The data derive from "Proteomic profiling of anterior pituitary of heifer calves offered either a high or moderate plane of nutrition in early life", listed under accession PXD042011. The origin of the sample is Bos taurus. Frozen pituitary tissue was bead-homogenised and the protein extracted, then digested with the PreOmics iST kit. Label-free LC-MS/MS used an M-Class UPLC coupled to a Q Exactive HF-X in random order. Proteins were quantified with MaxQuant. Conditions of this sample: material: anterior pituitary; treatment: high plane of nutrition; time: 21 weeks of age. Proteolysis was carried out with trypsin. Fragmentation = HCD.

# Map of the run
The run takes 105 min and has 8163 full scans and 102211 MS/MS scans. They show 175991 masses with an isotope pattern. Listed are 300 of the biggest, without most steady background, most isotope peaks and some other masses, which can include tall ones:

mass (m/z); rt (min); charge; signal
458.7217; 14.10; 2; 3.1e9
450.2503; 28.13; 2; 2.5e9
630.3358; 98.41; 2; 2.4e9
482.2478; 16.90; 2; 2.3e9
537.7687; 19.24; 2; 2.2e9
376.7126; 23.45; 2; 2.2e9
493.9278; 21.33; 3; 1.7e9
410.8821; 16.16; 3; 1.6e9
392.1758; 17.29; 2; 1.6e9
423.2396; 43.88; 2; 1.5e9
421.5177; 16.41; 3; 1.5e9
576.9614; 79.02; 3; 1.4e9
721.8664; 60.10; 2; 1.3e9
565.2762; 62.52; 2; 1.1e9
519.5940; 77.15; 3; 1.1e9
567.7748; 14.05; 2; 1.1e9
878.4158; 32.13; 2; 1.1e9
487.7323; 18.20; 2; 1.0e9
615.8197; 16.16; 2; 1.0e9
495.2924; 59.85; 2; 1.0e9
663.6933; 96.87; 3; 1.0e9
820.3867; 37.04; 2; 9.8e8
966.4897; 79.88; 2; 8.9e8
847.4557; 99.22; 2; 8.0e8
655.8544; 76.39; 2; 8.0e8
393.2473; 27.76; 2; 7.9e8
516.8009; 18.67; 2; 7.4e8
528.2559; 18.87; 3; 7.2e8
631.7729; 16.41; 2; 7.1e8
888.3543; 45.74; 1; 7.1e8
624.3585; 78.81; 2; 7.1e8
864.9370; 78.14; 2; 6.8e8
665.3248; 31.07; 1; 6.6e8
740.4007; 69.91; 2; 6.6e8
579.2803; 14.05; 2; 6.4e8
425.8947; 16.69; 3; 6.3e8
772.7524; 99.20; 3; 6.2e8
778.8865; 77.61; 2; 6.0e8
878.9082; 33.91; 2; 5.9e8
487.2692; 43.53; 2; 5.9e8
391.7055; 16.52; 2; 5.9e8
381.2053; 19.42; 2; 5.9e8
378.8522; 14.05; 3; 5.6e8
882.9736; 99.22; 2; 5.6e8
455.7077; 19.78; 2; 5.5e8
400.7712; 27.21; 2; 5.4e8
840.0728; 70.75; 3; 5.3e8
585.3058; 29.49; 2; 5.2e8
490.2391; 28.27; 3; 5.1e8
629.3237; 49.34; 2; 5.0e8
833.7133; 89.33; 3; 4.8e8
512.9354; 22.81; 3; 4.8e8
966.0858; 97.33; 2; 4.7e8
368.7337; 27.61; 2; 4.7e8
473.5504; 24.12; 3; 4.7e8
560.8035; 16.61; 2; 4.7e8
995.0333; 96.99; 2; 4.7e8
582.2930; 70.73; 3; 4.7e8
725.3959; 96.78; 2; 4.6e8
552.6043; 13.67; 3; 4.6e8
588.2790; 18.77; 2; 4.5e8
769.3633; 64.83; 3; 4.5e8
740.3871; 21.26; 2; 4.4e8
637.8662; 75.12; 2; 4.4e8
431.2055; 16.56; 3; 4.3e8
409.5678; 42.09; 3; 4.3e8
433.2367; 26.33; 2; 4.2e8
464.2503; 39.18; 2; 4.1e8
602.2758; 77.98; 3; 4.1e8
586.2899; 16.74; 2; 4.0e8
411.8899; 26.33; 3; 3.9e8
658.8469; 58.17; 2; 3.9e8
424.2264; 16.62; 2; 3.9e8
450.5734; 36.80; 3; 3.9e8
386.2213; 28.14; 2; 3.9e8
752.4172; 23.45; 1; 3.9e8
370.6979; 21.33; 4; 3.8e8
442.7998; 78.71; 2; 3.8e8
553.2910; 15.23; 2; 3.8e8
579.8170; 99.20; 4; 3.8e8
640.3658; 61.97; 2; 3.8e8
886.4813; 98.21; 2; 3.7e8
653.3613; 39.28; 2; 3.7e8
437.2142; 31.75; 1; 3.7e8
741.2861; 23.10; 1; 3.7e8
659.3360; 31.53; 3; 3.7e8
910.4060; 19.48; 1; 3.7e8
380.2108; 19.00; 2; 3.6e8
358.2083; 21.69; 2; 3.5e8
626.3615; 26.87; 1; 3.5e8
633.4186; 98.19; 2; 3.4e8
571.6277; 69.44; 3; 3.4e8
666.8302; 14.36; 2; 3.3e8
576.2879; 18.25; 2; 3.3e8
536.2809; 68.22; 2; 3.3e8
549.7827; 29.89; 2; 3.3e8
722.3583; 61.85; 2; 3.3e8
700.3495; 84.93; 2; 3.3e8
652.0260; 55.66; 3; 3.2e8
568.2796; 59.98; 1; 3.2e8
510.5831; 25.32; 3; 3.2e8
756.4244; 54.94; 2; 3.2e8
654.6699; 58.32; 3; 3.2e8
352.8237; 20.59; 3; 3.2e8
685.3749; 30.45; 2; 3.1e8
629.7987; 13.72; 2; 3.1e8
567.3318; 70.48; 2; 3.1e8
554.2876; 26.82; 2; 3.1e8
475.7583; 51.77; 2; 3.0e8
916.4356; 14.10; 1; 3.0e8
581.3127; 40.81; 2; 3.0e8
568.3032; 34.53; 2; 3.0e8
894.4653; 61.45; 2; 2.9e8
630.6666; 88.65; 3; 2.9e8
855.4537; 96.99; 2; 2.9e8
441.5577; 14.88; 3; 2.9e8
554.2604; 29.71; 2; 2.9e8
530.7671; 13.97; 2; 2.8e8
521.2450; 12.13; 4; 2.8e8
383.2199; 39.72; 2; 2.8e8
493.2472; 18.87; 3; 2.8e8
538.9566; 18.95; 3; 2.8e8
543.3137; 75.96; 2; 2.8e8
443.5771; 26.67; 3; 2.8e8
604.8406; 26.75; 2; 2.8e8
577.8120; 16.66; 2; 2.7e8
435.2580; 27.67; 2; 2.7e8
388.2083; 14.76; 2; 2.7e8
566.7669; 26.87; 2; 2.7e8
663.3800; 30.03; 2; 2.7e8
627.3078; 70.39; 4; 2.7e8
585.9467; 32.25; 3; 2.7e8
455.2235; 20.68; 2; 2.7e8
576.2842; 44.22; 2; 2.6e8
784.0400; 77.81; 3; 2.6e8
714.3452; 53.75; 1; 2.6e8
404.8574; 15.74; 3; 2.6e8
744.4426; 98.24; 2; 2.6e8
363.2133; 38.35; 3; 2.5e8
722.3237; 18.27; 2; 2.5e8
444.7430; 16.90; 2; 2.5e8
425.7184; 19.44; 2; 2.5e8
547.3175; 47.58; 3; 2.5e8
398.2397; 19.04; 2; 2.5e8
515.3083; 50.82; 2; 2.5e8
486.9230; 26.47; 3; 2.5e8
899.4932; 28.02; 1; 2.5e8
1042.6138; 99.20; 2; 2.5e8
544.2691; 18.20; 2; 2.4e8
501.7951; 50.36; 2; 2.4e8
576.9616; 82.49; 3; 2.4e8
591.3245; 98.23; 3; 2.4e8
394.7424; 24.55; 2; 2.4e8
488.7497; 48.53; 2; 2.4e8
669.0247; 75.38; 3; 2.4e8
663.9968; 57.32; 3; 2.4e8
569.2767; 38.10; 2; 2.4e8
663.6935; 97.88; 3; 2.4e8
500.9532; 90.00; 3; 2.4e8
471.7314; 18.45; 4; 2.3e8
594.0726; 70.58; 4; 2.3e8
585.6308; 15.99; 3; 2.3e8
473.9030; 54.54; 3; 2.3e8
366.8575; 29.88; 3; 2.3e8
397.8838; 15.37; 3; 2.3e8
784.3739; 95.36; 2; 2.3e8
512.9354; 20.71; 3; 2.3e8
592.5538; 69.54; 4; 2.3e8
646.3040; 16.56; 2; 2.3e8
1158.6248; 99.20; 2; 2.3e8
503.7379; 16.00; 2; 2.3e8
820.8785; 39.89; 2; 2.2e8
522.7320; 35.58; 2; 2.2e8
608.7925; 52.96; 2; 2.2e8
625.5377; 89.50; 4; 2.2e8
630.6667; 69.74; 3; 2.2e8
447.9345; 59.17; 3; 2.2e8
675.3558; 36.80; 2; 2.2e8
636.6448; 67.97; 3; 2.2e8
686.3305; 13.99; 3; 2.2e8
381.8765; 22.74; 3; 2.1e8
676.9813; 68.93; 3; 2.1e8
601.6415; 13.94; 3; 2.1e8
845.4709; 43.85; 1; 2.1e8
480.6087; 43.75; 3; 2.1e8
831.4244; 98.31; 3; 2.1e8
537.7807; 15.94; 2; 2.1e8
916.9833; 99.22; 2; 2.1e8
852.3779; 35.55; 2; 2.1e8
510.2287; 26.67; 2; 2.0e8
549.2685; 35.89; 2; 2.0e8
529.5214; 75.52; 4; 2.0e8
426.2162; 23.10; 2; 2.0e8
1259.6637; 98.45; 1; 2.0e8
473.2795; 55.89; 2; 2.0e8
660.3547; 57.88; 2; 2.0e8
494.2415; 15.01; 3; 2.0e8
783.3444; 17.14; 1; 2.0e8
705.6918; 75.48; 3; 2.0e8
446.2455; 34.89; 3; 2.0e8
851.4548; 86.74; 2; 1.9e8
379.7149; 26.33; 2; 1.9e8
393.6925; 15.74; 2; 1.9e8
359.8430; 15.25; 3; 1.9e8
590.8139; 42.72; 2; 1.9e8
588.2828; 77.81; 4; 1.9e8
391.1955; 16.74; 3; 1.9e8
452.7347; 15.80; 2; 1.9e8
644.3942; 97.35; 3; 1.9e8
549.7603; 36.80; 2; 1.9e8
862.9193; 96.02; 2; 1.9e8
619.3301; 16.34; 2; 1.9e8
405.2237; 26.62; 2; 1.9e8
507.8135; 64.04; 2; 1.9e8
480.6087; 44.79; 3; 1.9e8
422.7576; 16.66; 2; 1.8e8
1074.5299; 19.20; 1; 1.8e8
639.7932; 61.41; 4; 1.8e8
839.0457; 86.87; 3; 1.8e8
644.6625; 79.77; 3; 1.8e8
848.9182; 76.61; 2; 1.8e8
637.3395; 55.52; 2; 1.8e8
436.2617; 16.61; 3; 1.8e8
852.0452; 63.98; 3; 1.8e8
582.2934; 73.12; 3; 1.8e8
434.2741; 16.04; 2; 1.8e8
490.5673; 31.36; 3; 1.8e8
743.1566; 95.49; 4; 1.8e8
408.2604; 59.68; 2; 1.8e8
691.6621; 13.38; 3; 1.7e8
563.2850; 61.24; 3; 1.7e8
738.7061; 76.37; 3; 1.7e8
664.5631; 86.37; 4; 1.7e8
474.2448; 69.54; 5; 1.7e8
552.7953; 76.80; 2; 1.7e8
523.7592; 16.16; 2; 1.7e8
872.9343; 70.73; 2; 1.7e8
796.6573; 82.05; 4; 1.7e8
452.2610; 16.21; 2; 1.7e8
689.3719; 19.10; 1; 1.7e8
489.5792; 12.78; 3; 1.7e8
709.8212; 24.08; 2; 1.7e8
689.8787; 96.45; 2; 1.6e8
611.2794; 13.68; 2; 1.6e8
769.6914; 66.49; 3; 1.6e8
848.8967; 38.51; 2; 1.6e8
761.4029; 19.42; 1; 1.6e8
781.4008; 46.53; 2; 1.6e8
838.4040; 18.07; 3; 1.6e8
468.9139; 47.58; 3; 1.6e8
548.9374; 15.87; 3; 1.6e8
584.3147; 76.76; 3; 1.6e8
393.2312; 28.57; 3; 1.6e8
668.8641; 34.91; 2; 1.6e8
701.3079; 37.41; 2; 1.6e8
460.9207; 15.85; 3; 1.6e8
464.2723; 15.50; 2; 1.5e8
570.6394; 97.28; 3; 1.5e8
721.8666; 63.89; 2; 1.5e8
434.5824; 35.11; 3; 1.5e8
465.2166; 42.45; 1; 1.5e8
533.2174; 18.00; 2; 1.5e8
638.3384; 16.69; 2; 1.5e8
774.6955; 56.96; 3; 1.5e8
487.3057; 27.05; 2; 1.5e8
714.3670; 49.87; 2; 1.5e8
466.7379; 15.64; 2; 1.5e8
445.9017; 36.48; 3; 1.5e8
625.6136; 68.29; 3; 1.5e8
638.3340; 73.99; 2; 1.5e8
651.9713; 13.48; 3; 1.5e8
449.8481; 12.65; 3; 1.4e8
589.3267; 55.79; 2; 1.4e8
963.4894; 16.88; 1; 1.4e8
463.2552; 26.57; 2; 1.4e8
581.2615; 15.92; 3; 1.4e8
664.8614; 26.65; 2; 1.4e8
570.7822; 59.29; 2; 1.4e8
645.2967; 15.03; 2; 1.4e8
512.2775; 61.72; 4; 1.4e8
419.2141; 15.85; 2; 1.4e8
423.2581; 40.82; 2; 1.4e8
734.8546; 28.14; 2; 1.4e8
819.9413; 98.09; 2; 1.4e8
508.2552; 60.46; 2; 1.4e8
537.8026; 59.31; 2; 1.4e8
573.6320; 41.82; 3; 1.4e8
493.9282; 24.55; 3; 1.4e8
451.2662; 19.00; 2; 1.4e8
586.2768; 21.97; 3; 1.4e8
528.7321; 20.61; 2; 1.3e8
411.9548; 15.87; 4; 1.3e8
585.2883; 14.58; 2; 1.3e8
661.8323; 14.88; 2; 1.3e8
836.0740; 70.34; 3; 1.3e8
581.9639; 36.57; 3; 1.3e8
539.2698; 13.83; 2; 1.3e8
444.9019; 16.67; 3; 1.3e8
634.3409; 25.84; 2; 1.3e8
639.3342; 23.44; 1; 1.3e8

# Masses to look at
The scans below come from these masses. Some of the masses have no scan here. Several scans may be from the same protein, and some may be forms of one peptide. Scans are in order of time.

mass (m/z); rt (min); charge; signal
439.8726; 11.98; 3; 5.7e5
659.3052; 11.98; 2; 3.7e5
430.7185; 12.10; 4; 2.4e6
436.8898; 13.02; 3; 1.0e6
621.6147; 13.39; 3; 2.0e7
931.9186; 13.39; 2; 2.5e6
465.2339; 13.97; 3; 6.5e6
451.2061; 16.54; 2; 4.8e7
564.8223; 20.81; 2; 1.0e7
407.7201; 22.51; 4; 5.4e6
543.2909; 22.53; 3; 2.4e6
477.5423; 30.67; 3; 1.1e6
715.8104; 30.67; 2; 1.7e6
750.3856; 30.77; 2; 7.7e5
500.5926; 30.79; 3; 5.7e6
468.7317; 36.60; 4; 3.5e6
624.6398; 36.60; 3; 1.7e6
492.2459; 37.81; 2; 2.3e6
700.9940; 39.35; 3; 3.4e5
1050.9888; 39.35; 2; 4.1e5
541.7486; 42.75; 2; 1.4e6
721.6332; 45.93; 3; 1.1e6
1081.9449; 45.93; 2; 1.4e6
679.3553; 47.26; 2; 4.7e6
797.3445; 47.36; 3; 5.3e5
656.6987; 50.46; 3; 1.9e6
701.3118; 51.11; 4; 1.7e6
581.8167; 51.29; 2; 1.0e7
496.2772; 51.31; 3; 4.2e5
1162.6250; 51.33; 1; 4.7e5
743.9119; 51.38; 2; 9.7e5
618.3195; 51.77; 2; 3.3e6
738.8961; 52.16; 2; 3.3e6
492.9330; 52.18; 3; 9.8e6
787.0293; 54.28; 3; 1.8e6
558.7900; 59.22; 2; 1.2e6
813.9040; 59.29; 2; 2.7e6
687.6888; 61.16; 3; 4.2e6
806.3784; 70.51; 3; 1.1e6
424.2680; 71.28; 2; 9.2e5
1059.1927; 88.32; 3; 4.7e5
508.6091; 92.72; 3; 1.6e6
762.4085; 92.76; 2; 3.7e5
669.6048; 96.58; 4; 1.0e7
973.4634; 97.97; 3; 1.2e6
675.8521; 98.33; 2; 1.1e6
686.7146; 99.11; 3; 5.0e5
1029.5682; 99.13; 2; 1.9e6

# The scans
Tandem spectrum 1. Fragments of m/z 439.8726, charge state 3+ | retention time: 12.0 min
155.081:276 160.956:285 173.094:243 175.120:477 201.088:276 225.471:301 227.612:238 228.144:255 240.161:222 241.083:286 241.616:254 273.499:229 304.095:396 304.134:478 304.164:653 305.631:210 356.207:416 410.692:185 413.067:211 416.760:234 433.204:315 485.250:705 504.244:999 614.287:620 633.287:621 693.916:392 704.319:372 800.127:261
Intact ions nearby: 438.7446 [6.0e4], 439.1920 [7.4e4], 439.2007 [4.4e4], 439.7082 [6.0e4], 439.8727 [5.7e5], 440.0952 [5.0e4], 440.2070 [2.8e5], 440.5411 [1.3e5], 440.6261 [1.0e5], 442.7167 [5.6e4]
Peaks accounted for:
173.094,internal EA-CO
175.120,y1
201.088,internal EA
228.144,b2
304.164,y2
356.207,b3
433.204,y3
485.250,b4
504.244,y4
614.287,b5
633.287,y5
704.319,y6
Top hit: RAQEEAEAEER
Confidence: 0.99
Other candidates: none
From: Neurosecretory protein VGF (VGF, P86435)

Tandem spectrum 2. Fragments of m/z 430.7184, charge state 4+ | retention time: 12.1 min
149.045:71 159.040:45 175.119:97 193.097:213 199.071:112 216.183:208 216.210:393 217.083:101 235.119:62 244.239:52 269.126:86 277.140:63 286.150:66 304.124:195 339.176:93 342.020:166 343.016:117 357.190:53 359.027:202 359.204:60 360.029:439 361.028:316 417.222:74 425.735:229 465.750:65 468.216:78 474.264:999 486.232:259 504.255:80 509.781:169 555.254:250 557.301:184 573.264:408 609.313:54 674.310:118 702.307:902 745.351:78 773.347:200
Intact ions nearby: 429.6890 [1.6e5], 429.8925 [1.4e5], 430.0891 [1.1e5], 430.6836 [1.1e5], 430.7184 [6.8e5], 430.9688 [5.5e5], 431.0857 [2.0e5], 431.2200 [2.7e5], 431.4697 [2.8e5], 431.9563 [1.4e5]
Peaks accounted for:
175.119,y1
199.071,internal ES-H2O
217.083,internal ES
235.119,internal PH
269.126,b2-NH3
286.150,b2
339.176,b3-H2O
357.190,b3
359.204,y3
417.222,y7-NH3++
425.735,y7++
465.750,y8-NH3++
468.216,b4-H2O
474.264,y8++
486.232,b4
509.781,y9++
555.254,b5-H2O
557.301,y5
573.264,b5
609.313,y11-NH3++
674.310,a6
702.307,b6
745.351,a7
773.347,b7
Top hit: ERAESEAPHRPTSPR
Confidence: 0.99
Other candidates: none
From: SH3 domain binding protein 1 (SH3BP1, E1BH11)

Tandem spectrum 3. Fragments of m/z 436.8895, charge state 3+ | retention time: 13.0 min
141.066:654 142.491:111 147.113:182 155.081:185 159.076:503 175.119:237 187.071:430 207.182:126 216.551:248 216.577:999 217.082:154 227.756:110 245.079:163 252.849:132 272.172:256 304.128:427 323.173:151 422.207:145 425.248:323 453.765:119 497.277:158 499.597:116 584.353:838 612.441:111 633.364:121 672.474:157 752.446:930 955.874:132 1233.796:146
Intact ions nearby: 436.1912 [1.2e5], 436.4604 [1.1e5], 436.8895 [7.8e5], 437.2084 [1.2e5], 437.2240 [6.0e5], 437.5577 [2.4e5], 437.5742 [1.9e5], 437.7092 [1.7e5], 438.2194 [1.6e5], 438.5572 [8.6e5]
Peaks accounted for:
155.081,internal GP
159.076,a2
175.119,y1
187.071,b2
217.082,internal ES
245.079,internal DE
272.172,y2
323.173,internal GPPA
425.248,y8++
453.765,y9++
497.277,y10++
584.353,y5
752.446,y7
Top hit: ADESGPPAPSKPR
Confidence: 0.99
Other candidates: none
From: PDS5 cohesin associated factor A (PDS5A, A0A3Q1MP68)

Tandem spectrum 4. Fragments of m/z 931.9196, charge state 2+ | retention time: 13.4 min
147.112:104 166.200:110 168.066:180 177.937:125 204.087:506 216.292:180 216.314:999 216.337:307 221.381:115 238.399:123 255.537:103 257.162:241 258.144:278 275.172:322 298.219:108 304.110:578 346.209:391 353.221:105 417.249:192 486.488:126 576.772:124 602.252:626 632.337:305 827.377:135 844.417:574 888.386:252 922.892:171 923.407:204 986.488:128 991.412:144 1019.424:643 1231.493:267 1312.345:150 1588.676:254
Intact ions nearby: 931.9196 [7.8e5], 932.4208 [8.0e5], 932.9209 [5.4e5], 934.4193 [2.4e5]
Peaks accounted for:
147.112,y1
257.162,y2-H2O
258.144,y2-NH3
275.172,y2
346.209,y3
417.249,y4
602.252,b5
632.337,y6
827.377,y8-NH3
844.417,y8
888.386,b8
923.407,parent-NH3++
1019.424,b9
1231.493,b11
1588.676,b15
Top hit: ERNSDQASMPDNTAAQK
Confidence: 0.99
Other candidates: none
From: Myosin-9 (MYH9, F1MQ37)

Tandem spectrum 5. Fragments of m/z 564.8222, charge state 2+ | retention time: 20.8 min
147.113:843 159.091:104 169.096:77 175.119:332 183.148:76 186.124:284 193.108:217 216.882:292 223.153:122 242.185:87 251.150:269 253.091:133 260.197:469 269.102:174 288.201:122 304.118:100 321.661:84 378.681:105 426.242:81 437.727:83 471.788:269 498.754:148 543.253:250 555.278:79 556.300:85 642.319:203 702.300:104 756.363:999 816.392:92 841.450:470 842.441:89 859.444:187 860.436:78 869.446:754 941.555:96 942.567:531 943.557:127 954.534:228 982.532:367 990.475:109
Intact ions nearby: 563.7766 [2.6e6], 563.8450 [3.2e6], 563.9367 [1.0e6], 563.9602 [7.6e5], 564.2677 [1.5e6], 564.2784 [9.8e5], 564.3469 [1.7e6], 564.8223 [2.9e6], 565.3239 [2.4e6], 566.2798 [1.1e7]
Peaks accounted for:
147.113,y1
242.185,y2-H2O
260.197,y2
321.661,b5++
378.681,b6++
543.253,b4
642.319,b5
756.363,b6
841.450,a7
869.446,b7
954.534,y8-H2O
982.532,b8
Top hit: REQEVNILK
Confidence: 0.75
Other candidates: another sequence or form (0.25)
From: Myosin-9 (MYH9, F1MQ37), if the peptide is right

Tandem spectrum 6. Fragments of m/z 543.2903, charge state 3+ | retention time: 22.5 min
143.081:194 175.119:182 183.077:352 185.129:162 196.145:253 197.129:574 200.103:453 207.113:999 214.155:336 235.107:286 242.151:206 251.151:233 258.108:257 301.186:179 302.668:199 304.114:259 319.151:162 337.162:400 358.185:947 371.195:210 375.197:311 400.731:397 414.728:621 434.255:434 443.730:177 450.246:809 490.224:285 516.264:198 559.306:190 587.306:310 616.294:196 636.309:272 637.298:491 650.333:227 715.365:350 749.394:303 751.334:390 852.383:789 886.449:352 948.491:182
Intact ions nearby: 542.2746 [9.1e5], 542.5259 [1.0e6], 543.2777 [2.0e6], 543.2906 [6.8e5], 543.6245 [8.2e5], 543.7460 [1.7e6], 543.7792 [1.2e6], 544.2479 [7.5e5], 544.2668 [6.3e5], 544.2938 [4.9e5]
Peaks accounted for:
214.155,a2
242.151,b2
301.186,a3
375.197,y6++
434.255,y3
650.333,y5
749.394,y6
948.491,y8
Top hit: QISTLHAQVTDMRK
Confidence: 0.90
Other candidates: none
From: Myosin-9 (MYH9, F1MQ37)

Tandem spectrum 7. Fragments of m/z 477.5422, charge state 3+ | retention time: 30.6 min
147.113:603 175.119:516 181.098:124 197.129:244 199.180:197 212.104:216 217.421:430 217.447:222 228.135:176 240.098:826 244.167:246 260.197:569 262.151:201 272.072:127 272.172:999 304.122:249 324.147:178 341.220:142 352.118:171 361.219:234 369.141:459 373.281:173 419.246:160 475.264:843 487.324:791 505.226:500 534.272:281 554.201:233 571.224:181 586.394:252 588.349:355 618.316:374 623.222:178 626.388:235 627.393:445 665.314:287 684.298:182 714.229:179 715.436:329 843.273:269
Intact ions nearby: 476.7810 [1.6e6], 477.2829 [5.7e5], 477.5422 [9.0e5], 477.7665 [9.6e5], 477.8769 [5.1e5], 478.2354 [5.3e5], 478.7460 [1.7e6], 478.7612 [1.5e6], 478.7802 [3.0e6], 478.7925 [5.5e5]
Peaks accounted for:
175.119,y1
262.151,y2
324.147,b2
361.219,y3
475.264,y4
554.201,b4
588.349,y5
714.229,b5
843.273,b6
Top hit: HWDDC(cam)ELNVSR
Confidence: 0.99
Other candidates: none
From: Histidine-rich glycoprotein (BTHRG, Q9BGU1)

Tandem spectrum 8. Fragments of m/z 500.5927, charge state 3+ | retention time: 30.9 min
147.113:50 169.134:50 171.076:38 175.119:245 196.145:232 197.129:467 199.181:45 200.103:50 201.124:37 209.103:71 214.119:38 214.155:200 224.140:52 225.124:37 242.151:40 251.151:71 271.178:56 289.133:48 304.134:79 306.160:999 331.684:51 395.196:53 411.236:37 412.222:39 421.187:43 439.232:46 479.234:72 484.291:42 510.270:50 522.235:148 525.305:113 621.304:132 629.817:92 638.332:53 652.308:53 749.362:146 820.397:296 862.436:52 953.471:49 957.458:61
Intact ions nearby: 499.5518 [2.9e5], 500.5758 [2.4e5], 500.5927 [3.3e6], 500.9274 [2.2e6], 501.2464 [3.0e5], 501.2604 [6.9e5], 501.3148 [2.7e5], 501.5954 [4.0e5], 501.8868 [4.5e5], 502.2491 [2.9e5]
Compared with scan 6, this peptide measures about 128.09 Da lighter. The peaks in common include that scan's b2. Shifted by that mass: scan 6's y3 to 306.160 (y2 here), y5 to 522.235 (y4 here), y6 to 621.304 (y5 here), y8 to 820.397 (y7 here).
Peaks accounted for:
175.119,y1
200.103,internal AQ
201.124,internal IS
209.103,internal HA
214.155,a2
224.140,b2-H2O
225.124,b2-NH3
242.151,b2
251.151,internal LH
289.133,y2-NH3
306.160,y2
331.684,b6-H2O++
412.222,b4-H2O
421.187,y3
439.232,internal STLH
479.234,y8++
522.235,y4
525.305,b5-H2O
621.304,y5
629.817,y11++
749.362,y6
820.397,y7
862.436,b8-NH3
957.458,y8
Top hit: QISTLHAQVTDMR
Confidence: 0.99
Other candidates: none
From: Myosin-9 (MYH9, F1MQ37)

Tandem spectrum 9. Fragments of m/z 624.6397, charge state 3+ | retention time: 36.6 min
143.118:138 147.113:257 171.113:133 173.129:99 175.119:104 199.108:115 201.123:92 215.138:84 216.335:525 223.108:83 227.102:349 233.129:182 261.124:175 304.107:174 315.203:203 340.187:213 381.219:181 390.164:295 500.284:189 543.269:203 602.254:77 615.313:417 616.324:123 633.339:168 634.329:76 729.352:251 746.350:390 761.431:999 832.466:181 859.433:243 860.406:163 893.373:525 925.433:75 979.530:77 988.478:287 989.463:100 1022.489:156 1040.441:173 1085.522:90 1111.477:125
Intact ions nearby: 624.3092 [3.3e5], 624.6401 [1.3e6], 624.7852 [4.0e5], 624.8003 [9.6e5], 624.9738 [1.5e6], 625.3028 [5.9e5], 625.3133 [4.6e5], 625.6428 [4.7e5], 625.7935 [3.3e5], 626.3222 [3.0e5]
Peaks accounted for:
147.113,y1
381.219,y6++
500.284,y4-NH3
761.431,y6
832.466,y7
893.373,b7
979.530,y8
1040.441,b8
1111.477,b9
Top hit: YQRENSDFAPFRVDK
Confidence: 0.90
Other candidates: none
From: Histidine-rich glycoprotein (BTHRG, Q9BGU1)

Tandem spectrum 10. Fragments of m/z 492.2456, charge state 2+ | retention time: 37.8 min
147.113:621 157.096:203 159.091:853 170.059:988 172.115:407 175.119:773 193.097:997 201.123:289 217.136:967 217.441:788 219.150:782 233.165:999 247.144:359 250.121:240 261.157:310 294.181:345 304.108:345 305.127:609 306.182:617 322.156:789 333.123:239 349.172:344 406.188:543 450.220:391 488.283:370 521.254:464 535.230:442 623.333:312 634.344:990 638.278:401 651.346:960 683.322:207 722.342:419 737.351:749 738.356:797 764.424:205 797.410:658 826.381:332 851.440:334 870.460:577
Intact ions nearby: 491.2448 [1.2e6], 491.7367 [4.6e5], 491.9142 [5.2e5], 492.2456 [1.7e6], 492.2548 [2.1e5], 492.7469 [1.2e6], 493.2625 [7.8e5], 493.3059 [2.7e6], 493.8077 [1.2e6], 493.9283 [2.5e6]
Peaks accounted for:
147.113,y1
159.091,imm W
322.156,a2
349.172,y3
450.220,y4
521.254,y5
634.344,y6
722.342,b6
797.410,y7
Top hit: WYLATSDK
Confidence: 0.99
Other candidates: none
From: AP-1 complex subunit sigma-1A (AP1S1, Q1JQ98)

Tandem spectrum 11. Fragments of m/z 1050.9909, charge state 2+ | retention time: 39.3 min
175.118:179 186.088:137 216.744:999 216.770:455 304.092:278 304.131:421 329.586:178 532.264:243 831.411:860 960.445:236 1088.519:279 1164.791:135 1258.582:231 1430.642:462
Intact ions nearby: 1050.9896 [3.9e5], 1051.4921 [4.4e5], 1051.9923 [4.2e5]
Peaks accounted for:
175.118,y1
186.088,b2
532.264,y4
831.411,y7
960.445,y8
1088.519,y9
1430.642,y13
Top hit: NAASGGGGVGDAVQEPTTGNWR
Confidence: 0.90
Other candidates: none
From: Dynamin-1-like protein (DNM1L, Q2KIA5)

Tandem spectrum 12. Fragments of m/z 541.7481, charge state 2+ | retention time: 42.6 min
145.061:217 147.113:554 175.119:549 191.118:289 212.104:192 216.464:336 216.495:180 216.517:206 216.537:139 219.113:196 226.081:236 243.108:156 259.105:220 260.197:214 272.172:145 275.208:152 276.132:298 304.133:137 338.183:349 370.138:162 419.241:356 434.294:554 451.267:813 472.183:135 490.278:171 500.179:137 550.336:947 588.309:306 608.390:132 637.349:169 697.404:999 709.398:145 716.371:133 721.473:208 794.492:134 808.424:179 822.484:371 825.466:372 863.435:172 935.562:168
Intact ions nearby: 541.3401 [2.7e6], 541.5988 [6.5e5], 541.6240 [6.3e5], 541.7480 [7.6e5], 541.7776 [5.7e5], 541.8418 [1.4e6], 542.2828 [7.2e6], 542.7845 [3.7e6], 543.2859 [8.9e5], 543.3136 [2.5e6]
Peaks accounted for:
175.119,y1
226.081,b2-H2O
419.241,y3
490.278,y4
637.349,y5
Top hit: ENSDFAPFR
Confidence: 0.90
Other candidates: none
From: Histidine-rich glycoprotein (BTHRG, Q9BGU1)
Further peaks fit a co-eluting peptide: SGNQFVLYR (2+), giving b2 145.061, b3 259.105, y2 338.183, y3 451.267, y4 550.336, y5 697.404, y6 825.466

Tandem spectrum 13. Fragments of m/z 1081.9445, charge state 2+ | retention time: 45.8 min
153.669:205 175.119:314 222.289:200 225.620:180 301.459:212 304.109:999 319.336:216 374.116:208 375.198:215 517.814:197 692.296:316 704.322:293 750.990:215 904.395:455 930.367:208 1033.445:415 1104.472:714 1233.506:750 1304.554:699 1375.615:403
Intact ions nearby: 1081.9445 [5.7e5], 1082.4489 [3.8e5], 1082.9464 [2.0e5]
Peaks accounted for:
175.119,y1
374.116,internal EED
375.198,y3
704.322,y6
904.395,y8
930.367,b9
1033.445,y9
1104.472,y10
1233.506,y11
1304.554,y12
1375.615,y13
Top hit: VGEEDEEAAEAEAEAEEAER
Confidence: 0.90
Other candidates: none
From: Neurosecretory protein VGF (VGF, P86435)

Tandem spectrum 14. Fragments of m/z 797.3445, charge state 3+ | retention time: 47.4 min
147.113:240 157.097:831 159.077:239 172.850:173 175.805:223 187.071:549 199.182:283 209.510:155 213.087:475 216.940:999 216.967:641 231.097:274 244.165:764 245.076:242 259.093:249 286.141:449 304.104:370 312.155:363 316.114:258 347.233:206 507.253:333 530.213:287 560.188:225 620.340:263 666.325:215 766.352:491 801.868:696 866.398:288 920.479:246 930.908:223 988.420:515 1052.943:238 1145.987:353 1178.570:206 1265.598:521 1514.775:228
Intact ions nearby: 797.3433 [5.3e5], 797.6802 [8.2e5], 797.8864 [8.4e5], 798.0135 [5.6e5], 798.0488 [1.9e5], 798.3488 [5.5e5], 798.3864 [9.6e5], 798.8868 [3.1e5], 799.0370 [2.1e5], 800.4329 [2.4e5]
Peaks accounted for:
157.097,b2
286.141,b3
316.114,internal GEE
530.213,b5
666.325,y12++
766.352,y14++
801.868,y15++
866.398,y16++
930.908,y17++
988.420,y18++
1052.943,y19++
1145.987,y21++
Top hit: VGEEDEEAAEAEAEAEEAERAR
Confidence: 0.90
Other candidates: none
From: Neurosecretory protein VGF (VGF, P86435)

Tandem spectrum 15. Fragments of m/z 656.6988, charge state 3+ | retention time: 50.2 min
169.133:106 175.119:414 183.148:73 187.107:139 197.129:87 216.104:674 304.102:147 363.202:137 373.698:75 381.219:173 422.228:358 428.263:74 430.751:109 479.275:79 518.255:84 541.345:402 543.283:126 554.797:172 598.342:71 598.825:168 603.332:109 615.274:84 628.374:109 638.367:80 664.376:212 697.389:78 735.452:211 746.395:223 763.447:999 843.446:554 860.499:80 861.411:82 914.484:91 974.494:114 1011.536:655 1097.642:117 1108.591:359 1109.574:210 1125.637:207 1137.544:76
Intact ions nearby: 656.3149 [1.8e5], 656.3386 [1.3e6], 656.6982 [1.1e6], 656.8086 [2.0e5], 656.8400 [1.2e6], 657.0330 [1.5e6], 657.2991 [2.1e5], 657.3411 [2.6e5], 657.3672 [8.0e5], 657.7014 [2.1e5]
Peaks accounted for:
169.133,a2
175.119,y1
197.129,b2
363.202,internal PPPA
373.698,y6++
422.228,y7++
430.751,b8++
479.275,b9++
554.797,y10++
664.376,internal PERAPL
735.452,a7
746.395,y6
763.447,b7
843.446,y7
860.499,b8
914.484,y8
1011.536,y9
1097.642,a11
1108.591,y10
1125.637,b11
Top hit: VPERAPLPPPAPPQFQAR
Confidence: 0.90
Other candidates: none
From: Neurosecretory protein VGF (VGF, P86435)

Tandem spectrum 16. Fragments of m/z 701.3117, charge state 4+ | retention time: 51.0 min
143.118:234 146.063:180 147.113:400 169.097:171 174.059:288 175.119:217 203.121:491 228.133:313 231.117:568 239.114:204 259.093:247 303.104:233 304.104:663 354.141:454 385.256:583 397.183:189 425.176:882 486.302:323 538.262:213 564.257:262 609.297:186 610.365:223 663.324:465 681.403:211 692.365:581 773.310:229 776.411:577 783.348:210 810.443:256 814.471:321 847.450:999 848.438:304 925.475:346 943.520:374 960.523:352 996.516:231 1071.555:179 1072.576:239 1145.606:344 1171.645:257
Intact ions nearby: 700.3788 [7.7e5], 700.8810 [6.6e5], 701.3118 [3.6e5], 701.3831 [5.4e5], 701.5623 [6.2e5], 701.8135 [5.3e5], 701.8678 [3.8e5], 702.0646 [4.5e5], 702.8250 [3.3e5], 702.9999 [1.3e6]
Peaks accounted for:
146.063,a1
147.113,y1
174.059,b1
303.104,b2
610.365,y5
681.403,y6
773.310,b12++
810.443,y7
925.475,y8
996.516,y9
Top hit: (ac)-MEEYHRPC(cam)DEVGFNADEAHNIVK
Confidence: 0.90
Other candidates: none
From: a variant or close relative of Dynein light chain Tctex-type 3 (A0ABI0NM10)

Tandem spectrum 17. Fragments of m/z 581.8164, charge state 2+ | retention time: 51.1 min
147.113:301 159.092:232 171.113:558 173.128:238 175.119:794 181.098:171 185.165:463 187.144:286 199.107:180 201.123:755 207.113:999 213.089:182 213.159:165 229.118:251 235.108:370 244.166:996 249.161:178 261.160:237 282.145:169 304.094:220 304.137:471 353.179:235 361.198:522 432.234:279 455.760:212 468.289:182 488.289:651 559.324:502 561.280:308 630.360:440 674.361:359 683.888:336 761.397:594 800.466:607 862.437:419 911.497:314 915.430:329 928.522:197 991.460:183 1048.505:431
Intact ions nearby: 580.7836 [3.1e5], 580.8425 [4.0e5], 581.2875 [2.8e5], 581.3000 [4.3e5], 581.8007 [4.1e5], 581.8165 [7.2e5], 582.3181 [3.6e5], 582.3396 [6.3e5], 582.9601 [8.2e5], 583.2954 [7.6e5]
Peaks accounted for:
147.113,y1
207.113,a2
235.108,b2
244.166,y2
488.289,y4
559.324,y5
630.360,y6
800.466,y8
911.497,y9-NH3
928.522,y9
Top hit: AYQGLAAPFPK
Confidence: 0.99
Other candidates: none
From: Neurosecretory protein VGF (VGF, P86435)

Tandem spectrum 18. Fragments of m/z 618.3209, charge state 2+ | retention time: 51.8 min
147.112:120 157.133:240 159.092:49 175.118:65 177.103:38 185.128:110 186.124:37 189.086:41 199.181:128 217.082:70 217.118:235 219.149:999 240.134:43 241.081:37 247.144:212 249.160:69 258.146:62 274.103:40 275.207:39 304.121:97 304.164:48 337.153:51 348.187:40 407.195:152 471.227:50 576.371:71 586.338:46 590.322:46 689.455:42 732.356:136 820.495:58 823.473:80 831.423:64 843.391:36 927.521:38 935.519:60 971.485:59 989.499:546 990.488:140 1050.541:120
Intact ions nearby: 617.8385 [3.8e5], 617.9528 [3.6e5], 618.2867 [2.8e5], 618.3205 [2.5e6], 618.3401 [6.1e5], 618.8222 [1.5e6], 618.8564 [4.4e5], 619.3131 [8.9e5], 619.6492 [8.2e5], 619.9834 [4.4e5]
Peaks accounted for:
147.112,y1
219.149,a2
247.144,b2
258.146,y2-H2O
304.164,b3
407.195,y3
471.227,internal PIME
732.356,y6
831.423,y7
971.485,y9-H2O
989.499,y9
Top hit: FVGTVDPIMEK
Confidence: 0.99
Other candidates: none
From: Argininosuccinate lyase (ASL, Q3SZJ0)

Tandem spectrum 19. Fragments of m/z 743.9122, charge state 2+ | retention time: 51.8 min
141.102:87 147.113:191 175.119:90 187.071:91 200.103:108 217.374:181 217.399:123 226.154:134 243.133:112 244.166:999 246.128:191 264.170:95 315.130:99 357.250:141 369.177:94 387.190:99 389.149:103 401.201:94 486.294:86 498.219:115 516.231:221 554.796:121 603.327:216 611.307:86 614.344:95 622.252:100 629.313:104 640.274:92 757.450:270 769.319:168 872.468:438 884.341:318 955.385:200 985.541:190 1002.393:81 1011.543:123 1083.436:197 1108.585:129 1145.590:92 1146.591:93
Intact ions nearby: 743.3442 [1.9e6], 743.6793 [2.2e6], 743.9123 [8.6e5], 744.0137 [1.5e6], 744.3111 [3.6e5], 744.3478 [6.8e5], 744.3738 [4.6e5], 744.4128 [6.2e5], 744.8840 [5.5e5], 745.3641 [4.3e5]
Relative to scan 15, the neutral mass is about 481.26 Da lighter. The peaks in common include scan 15's y1, y9, y10 and y10++.
Peaks accounted for:
141.102,a2
175.119,y1
264.170,b3-H2O
554.796,y10++
603.327,y11++
1011.543,y9
1108.585,y10
Top hit: APLPPPAPPQFQAR
Confidence: 0.90
Other candidates: none
From: Neurosecretory protein VGF (VGF, P86435)
Further peaks fit a co-eluting peptide: KC(cam)SYTEDAQC(cam)IDGTIEIPK (3+), giving y1 147.113, y2 244.166, y3 357.250, y4 486.294, b5 640.274, y7 757.450, b6 769.319, b8 955.385, y10 1145.590

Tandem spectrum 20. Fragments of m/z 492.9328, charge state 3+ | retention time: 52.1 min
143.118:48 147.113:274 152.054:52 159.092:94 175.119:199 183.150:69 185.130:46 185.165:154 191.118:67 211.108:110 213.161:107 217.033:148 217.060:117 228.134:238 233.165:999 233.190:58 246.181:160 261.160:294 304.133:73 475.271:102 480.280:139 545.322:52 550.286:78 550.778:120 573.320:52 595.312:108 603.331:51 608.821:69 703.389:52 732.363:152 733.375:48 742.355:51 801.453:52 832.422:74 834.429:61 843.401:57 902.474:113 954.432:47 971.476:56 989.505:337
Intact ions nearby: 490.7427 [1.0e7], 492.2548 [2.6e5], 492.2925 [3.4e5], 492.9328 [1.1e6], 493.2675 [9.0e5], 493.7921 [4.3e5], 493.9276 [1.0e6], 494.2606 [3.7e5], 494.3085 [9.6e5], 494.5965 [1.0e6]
Peaks accounted for:
147.113,y1
185.165,internal LV-CO
213.161,internal LV
228.134,internal VQ
233.165,a2
246.181,y2
261.160,b2
480.280,y4
550.286,y10-H2O++
550.778,y10-NH3++
595.312,y5
608.821,y11++
732.363,y6
902.474,y8
989.505,y9
Top hit: FLVQSGIHDSFVK
Confidence: 0.99
Other candidates: none
From: Succinate-semialdehyde dehydrogenase (ALDH5A1, A0AAA9TXM1)

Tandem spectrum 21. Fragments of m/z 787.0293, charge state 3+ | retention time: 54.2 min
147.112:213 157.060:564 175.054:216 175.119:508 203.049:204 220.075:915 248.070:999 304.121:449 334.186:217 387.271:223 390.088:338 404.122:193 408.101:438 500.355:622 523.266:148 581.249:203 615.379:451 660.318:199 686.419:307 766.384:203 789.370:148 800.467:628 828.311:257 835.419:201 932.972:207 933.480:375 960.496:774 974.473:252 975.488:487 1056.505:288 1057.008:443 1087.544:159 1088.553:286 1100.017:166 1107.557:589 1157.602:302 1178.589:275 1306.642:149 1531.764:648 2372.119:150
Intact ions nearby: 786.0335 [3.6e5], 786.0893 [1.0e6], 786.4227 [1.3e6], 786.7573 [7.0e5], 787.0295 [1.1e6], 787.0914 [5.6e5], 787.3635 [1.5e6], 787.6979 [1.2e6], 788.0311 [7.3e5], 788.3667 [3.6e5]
Peaks accounted for:
175.119,y1
220.075,a2
248.070,b2
334.186,internal PVH
387.271,y3
390.088,b3-H2O
408.101,b3
500.355,y4
615.379,y5
686.419,y6
766.384,y13++
800.467,y7
828.311,b7
932.972,y16++
933.480,y16++ isotope
960.496,y8
1056.505,y18++
1057.008,y18++ isotope
1100.017,y19++
1107.557,y9
1178.589,y10
1306.642,y11
1531.764,y13
Top hit: C(cam)SC(cam)SPVHPQQAFC(cam)NADIVIR
Confidence: 0.99
Other candidates: none
From: Metalloproteinase inhibitor 2 (TIMP2, P16368)

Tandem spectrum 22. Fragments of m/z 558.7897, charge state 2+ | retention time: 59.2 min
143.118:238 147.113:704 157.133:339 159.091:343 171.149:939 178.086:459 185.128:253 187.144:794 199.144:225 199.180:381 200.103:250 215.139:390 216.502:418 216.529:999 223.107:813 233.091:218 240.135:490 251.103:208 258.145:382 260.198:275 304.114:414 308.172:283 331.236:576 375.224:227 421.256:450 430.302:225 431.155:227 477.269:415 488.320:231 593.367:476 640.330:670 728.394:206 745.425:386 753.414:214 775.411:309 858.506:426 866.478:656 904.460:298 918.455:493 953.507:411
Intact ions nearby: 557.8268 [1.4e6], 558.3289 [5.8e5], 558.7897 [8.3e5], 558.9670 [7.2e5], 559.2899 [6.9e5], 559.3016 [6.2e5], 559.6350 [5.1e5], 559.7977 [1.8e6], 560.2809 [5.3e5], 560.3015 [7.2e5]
Peaks accounted for:
147.113,y1
159.091,imm W
223.107,a2
233.091,b2-H2O
251.103,b2
260.198,y2
331.236,y3
430.302,y4
593.367,y5
866.478,y7
953.507,y8
Top hit: YSSWYVALK
Confidence: 0.99
Other candidates: none
From: Fibroblast growth factor 2 (FGF2, P03969)

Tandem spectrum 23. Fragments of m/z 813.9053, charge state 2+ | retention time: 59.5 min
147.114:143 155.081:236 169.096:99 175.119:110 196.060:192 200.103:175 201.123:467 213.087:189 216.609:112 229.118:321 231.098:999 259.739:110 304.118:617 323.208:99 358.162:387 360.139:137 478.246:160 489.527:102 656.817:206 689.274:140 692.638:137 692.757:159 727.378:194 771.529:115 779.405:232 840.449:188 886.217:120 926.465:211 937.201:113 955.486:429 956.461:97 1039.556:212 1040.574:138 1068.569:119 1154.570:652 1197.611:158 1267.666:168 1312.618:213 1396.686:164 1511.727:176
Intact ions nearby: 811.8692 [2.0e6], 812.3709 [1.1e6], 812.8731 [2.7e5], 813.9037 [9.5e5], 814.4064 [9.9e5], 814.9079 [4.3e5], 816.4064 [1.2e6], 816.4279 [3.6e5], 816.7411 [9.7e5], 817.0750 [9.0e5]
Peaks accounted for:
169.096,internal AP
200.103,b3
201.123,internal LD-CO
213.087,y2-H2O
229.118,internal LD
231.098,y2
323.208,internal PPK
358.162,internal DIE
360.139,y3
656.817,y11-H2O++
727.378,internal PPKQEF
779.405,b8
926.465,b9
1039.556,b10
1154.570,b11
1267.666,b12
1312.618,y11-H2O
1396.686,b13
1511.727,b14
Top hit: GAAPPKQEFLDIEDP
Confidence: 0.99
Other candidates: none
From: Metalloproteinase inhibitor 2 (TIMP2, P16368)

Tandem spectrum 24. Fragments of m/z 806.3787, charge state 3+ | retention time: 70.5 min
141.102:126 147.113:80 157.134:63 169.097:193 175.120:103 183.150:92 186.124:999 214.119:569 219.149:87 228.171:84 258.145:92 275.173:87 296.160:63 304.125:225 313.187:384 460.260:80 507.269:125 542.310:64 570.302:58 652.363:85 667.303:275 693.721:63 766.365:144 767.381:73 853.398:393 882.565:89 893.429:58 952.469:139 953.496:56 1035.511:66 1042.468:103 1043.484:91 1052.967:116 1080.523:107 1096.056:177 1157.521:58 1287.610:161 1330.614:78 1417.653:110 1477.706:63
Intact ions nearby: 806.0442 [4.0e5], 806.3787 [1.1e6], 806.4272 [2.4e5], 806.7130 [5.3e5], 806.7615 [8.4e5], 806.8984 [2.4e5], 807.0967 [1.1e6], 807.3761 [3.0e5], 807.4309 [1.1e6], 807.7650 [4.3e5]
Peaks accounted for:
175.120,y1
186.124,a2
214.119,b2
296.160,b3-NH3
313.187,b3
460.260,b4
507.269,y4
667.303,y5
766.365,y6
853.398,y7
952.469,y8
1080.523,y9
1330.614,y11
1417.653,y12
Top hit: NVVFVDMGHSSYQVSVC(cam)AFNR selected as M+1
Confidence: 0.99
Other candidates: none
From: Heat shock 70 kDa protein 4 (HSPA4, E1BBY7)

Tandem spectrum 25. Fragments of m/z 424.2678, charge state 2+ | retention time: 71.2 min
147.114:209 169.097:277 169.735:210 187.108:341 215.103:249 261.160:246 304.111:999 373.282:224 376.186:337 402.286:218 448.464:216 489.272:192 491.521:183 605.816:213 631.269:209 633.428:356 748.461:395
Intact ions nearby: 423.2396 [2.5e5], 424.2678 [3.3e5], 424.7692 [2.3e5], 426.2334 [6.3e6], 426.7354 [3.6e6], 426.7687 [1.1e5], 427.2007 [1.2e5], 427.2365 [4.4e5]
Peaks accounted for:
147.114,y1
187.108,a2
215.103,b2
373.282,y3
376.186,internal DFI
489.272,internal DFIL
633.428,y5
748.461,y6
Top hit: VDFILLK
Confidence: 0.80
Other candidates: another sequence or form (0.20)
From: Tenascin-R (TNR, E1BKN2), if the peptide is right

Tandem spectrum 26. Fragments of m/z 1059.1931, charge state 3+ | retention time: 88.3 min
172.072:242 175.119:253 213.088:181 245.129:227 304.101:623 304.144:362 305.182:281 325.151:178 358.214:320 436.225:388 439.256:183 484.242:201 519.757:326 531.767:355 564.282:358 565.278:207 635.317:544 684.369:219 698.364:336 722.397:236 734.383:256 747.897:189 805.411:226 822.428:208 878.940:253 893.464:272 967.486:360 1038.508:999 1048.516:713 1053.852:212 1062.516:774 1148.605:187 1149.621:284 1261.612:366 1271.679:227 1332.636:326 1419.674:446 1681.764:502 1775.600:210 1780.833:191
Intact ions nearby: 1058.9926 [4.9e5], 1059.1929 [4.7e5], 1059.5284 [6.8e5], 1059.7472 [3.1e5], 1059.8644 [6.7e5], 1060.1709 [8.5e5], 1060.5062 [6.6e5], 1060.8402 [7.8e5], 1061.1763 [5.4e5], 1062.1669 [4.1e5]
Peaks accounted for:
245.129,y5-H2O++
305.182,y3
436.225,y4
484.242,b9++
519.757,b10++
564.282,y6
565.278,y12-H2O++
635.317,y7
698.364,b13++
734.383,y8
747.897,b14++
805.411,y9
878.940,b16++
967.486,b9
1038.508,b10
1048.516,y11
1261.612,y13
1332.636,y14
1419.674,y15
1681.764,y17
1780.833,y18
Top hit: RVSMELGGHAPFIVFDSANVDQAVAGAMASK
Confidence: 0.90
Other candidates: none
From: Succinate-semialdehyde dehydrogenase (ALDH5A1, A0AAA9TXM1)

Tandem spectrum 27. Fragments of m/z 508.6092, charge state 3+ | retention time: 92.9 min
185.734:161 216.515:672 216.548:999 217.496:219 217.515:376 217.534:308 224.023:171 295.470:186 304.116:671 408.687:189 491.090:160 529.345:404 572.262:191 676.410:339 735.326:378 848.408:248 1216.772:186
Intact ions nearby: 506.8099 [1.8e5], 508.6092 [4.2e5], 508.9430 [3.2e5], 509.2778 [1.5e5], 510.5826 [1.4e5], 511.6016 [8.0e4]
Peaks accounted for:
529.345,y4
572.262,b5
676.410,y5
735.326,b6
848.408,b7
Top hit: GRWDGYLFQLLR
Confidence: 0.90
Other candidates: none
From: Histidine-rich glycoprotein (BTHRG, Q9BGU1)

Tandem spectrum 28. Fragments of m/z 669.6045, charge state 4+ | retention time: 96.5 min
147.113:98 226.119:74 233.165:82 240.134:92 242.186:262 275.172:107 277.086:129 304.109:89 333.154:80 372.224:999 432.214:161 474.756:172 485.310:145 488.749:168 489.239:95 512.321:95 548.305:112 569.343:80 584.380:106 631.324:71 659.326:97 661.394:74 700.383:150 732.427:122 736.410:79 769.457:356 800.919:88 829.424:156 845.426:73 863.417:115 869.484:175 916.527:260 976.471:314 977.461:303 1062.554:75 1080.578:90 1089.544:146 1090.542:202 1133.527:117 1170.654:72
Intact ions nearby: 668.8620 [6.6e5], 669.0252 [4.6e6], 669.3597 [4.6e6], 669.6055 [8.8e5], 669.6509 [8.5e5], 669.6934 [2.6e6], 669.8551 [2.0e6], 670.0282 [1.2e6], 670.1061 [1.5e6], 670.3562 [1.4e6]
Peaks accounted for:
147.113,y1
242.186,a2
275.172,y2
432.214,b7++
488.749,b8++
548.305,y5
631.324,b11++
659.326,b5
661.394,y6
732.427,y7
736.410,y14++
800.919,y15++
845.426,b15-H2O++
863.417,b7
869.484,y8
1170.654,y11
Top hit: (cam)-VIHDHFGIVEGLMTTVHAITATQK
Confidence: 0.55
Other candidates: VIH(cam)DHFGIVEGLMTTVHAITATQK (0.10); VIHDH(cam)FGIVEGLMTTVHAITATQK (0.10); another sequence or form (0.25)
Same sequence; the site is what is uncertain.
From: Glyceraldehyde-3-phosphate dehydrogenase (GAPDH, P10096), if the peptide is right

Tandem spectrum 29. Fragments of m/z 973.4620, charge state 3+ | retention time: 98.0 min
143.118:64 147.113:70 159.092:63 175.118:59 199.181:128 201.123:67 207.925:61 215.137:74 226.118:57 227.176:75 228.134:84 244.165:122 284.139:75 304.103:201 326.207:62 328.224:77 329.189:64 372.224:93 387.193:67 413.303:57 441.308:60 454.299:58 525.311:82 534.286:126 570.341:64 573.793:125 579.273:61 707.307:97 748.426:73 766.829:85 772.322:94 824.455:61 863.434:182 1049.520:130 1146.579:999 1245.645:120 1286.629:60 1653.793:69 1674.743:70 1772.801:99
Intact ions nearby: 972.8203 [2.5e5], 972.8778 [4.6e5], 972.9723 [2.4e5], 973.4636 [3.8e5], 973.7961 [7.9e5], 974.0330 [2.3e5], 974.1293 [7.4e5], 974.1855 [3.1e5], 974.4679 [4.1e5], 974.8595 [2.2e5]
Peaks accounted for:
147.113,y1
159.092,imm W
201.123,internal LS
215.137,internal IT
284.139,internal PW
328.224,internal ITL
534.286,y5
573.793,y10++
707.307,b13++
748.426,y7
772.322,b14-NH3++
863.434,y8
1049.520,y9
1146.579,y10
1245.645,y11
1772.801,b16
Top hit: AEGNGNMHITLC(cam)DFIVPWDTLSATQK
Confidence: 0.90
Other candidates: none
From: Metalloproteinase inhibitor 2 (TIMP2, P16368)

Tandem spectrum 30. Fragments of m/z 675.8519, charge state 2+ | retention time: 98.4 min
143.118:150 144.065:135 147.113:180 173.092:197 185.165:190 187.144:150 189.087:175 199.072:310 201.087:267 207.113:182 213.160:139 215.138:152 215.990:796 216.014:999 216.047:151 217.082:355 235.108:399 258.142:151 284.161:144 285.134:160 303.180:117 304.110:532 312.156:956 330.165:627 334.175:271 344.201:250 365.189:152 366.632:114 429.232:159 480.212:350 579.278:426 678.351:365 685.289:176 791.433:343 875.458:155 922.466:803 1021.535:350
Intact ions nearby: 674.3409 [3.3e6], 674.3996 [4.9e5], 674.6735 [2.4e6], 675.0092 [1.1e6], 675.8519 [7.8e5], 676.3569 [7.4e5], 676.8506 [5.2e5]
Peaks accounted for:
147.113,y1
185.165,internal LV-CO
187.144,internal TL-CO
189.087,a2
199.072,b2-H2O
213.160,internal LV
215.138,internal TL
217.082,b2
312.156,b3-H2O
330.165,b3
344.201,internal LVM
365.189,y3
429.232,b4
480.212,y4
579.278,y5
678.351,y6
791.433,y7
922.466,y8
1021.535,y9
Top hit: DTLVMLVVDMSK
Confidence: 0.99
Other candidates: none
From: Dynein light intermediate chain (DYNC1LI1, Q2KII9)

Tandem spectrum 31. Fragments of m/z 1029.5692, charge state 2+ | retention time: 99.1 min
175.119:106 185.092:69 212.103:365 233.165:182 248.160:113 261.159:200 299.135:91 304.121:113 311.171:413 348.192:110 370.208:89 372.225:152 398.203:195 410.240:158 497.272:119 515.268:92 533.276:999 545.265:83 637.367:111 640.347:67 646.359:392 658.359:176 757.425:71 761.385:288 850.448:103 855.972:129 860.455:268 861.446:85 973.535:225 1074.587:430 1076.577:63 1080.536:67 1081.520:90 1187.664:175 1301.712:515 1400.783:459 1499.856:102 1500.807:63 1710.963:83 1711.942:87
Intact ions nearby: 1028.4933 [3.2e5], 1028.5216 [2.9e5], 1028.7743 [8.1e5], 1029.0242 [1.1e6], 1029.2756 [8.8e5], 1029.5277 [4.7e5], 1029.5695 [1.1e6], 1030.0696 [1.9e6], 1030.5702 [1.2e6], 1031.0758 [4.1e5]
Peaks accounted for:
185.092,internal SP
212.103,internal PN
233.165,a2
248.160,y2
261.159,b2
299.135,internal SPN
311.171,internal PNV
348.192,b3
398.203,internal SPNV
410.240,internal PNVV
515.268,y5-H2O
533.276,y5
637.367,internal PNVVNL
640.347,b6-H2O
646.359,y6
658.359,b6
757.425,b7
761.385,y7
855.972,y16++
860.455,y8
973.535,y9
1074.587,y10
1187.664,y11
1301.712,y12
1400.783,y13
1499.856,y14
Top hit: IFSPNVVNLTLVDLPGMTK
Confidence: 0.99
Other candidates: none
From: Dynamin-1-like protein (DNM1L, Q2KIA5)

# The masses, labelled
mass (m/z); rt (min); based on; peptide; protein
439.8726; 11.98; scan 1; RAQEEAEAEER; VGF
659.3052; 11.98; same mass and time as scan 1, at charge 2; RAQEEAEAEER; VGF
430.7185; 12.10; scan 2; ERAESEAPHRPTSPR; SH3BP1
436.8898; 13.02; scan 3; ADESGPPAPSKPR; PDS5A
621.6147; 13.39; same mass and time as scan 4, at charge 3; ERNSDQASMPDNTAAQK; MYH9
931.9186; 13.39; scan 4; ERNSDQASMPDNTAAQK; MYH9
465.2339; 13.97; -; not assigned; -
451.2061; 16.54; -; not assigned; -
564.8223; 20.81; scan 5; REQEVNILK (uncertain); MYH9, if the peptide is right
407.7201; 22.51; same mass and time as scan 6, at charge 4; QISTLHAQVTDMRK; MYH9
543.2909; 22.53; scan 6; QISTLHAQVTDMRK; MYH9
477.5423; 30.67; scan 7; HWDDC(cam)ELNVSR; BTHRG
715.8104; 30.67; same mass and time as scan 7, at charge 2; HWDDC(cam)ELNVSR; BTHRG
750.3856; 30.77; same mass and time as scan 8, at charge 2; QISTLHAQVTDMR; MYH9
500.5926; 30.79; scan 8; QISTLHAQVTDMR; MYH9
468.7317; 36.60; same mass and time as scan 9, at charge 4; YQRENSDFAPFRVDK; BTHRG
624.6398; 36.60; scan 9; YQRENSDFAPFRVDK; BTHRG
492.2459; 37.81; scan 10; WYLATSDK; AP1S1
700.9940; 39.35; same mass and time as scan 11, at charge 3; NAASGGGGVGDAVQEPTTGNWR; DNM1L
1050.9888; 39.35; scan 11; NAASGGGGVGDAVQEPTTGNWR; DNM1L
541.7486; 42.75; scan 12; ENSDFAPFR; BTHRG
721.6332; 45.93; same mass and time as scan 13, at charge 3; VGEEDEEAAEAEAEAEEAER; VGF
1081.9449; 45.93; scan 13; VGEEDEEAAEAEAEAEEAER; VGF
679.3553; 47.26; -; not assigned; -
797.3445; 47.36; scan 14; VGEEDEEAAEAEAEAEEAERAR; VGF
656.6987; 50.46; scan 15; VPERAPLPPPAPPQFQAR; VGF
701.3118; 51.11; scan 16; (ac)-MEEYHRPC(cam)DEVGFNADEAHNIVK; a variant or close relative of Dynein light chain Tctex-type 3 (A0ABI0NM10)
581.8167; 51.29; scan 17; AYQGLAAPFPK; VGF
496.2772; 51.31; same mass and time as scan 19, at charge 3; APLPPPAPPQFQAR; VGF
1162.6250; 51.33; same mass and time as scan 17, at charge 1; AYQGLAAPFPK; VGF
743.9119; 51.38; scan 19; APLPPPAPPQFQAR; VGF
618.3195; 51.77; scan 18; FVGTVDPIMEK; ASL
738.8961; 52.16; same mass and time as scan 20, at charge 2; FLVQSGIHDSFVK; ALDH5A1
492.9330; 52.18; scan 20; FLVQSGIHDSFVK; ALDH5A1
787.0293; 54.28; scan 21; C(cam)SC(cam)SPVHPQQAFC(cam)NADIVIR; TIMP2
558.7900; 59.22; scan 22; YSSWYVALK; FGF2
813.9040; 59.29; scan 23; GAAPPKQEFLDIEDP; TIMP2
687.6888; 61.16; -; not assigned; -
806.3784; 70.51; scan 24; NVVFVDMGHSSYQVSVC(cam)AFNR selected as M+1; HSPA4
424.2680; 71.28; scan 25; VDFILLK (uncertain); TNR, if the peptide is right
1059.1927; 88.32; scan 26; RVSMELGGHAPFIVFDSANVDQAVAGAMASK; ALDH5A1
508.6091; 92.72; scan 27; GRWDGYLFQLLR; BTHRG
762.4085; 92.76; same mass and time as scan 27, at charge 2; GRWDGYLFQLLR; BTHRG
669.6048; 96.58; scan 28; (cam)-VIHDHFGIVEGLMTTVHAITATQK (uncertain); GAPDH, if the peptide is right
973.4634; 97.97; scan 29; AEGNGNMHITLC(cam)DFIVPWDTLSATQK; TIMP2
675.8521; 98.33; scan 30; DTLVMLVVDMSK; DYNC1LI1
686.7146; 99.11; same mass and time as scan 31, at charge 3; IFSPNVVNLTLVDLPGMTK; DNM1L
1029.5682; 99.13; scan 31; IFSPNVVNLTLVDLPGMTK; DNM1L

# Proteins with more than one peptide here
- Scans 1, 13, 14, 15, 17 and 19: 6 peptides of Neurosecretory protein VGF (VGF, P86435). These scans cover residues 218-235, 268-278, 379-400 and 588-598 of its 618 residues.
- Scans 4, 6 and 8: 3 peptides of Myosin-9 (MYH9, F1MQ37). These scans cover residues 357-373 and 1358-1371 of its 1965 residues. Scan 5 may belong here too.
- Scans 7, 9, 12 and 27: 4 peptides of Histidine-rich glycoprotein (BTHRG, Q9BGU1). These scans cover residues 44-55, 88-98 and 168-182 of its 546 residues.
- Scans 11 and 31: 2 peptides of Dynamin-1-like protein (DNM1L, Q2KIA5). These scans cover residues 147-165 and 582-603 of its 749 residues.
- Scans 20 and 26: 2 peptides of Succinate-semialdehyde dehydrogenase (ALDH5A1, A0AAA9TXM1). These scans cover residues 293-323 and 337-349 of its 526 residues.
- Scans 21, 23 and 29: 3 peptides of Metalloproteinase inhibitor 2 (TIMP2, P16368). These scans cover residues 27-46, 116-141 and 206-220 of its 220 residues.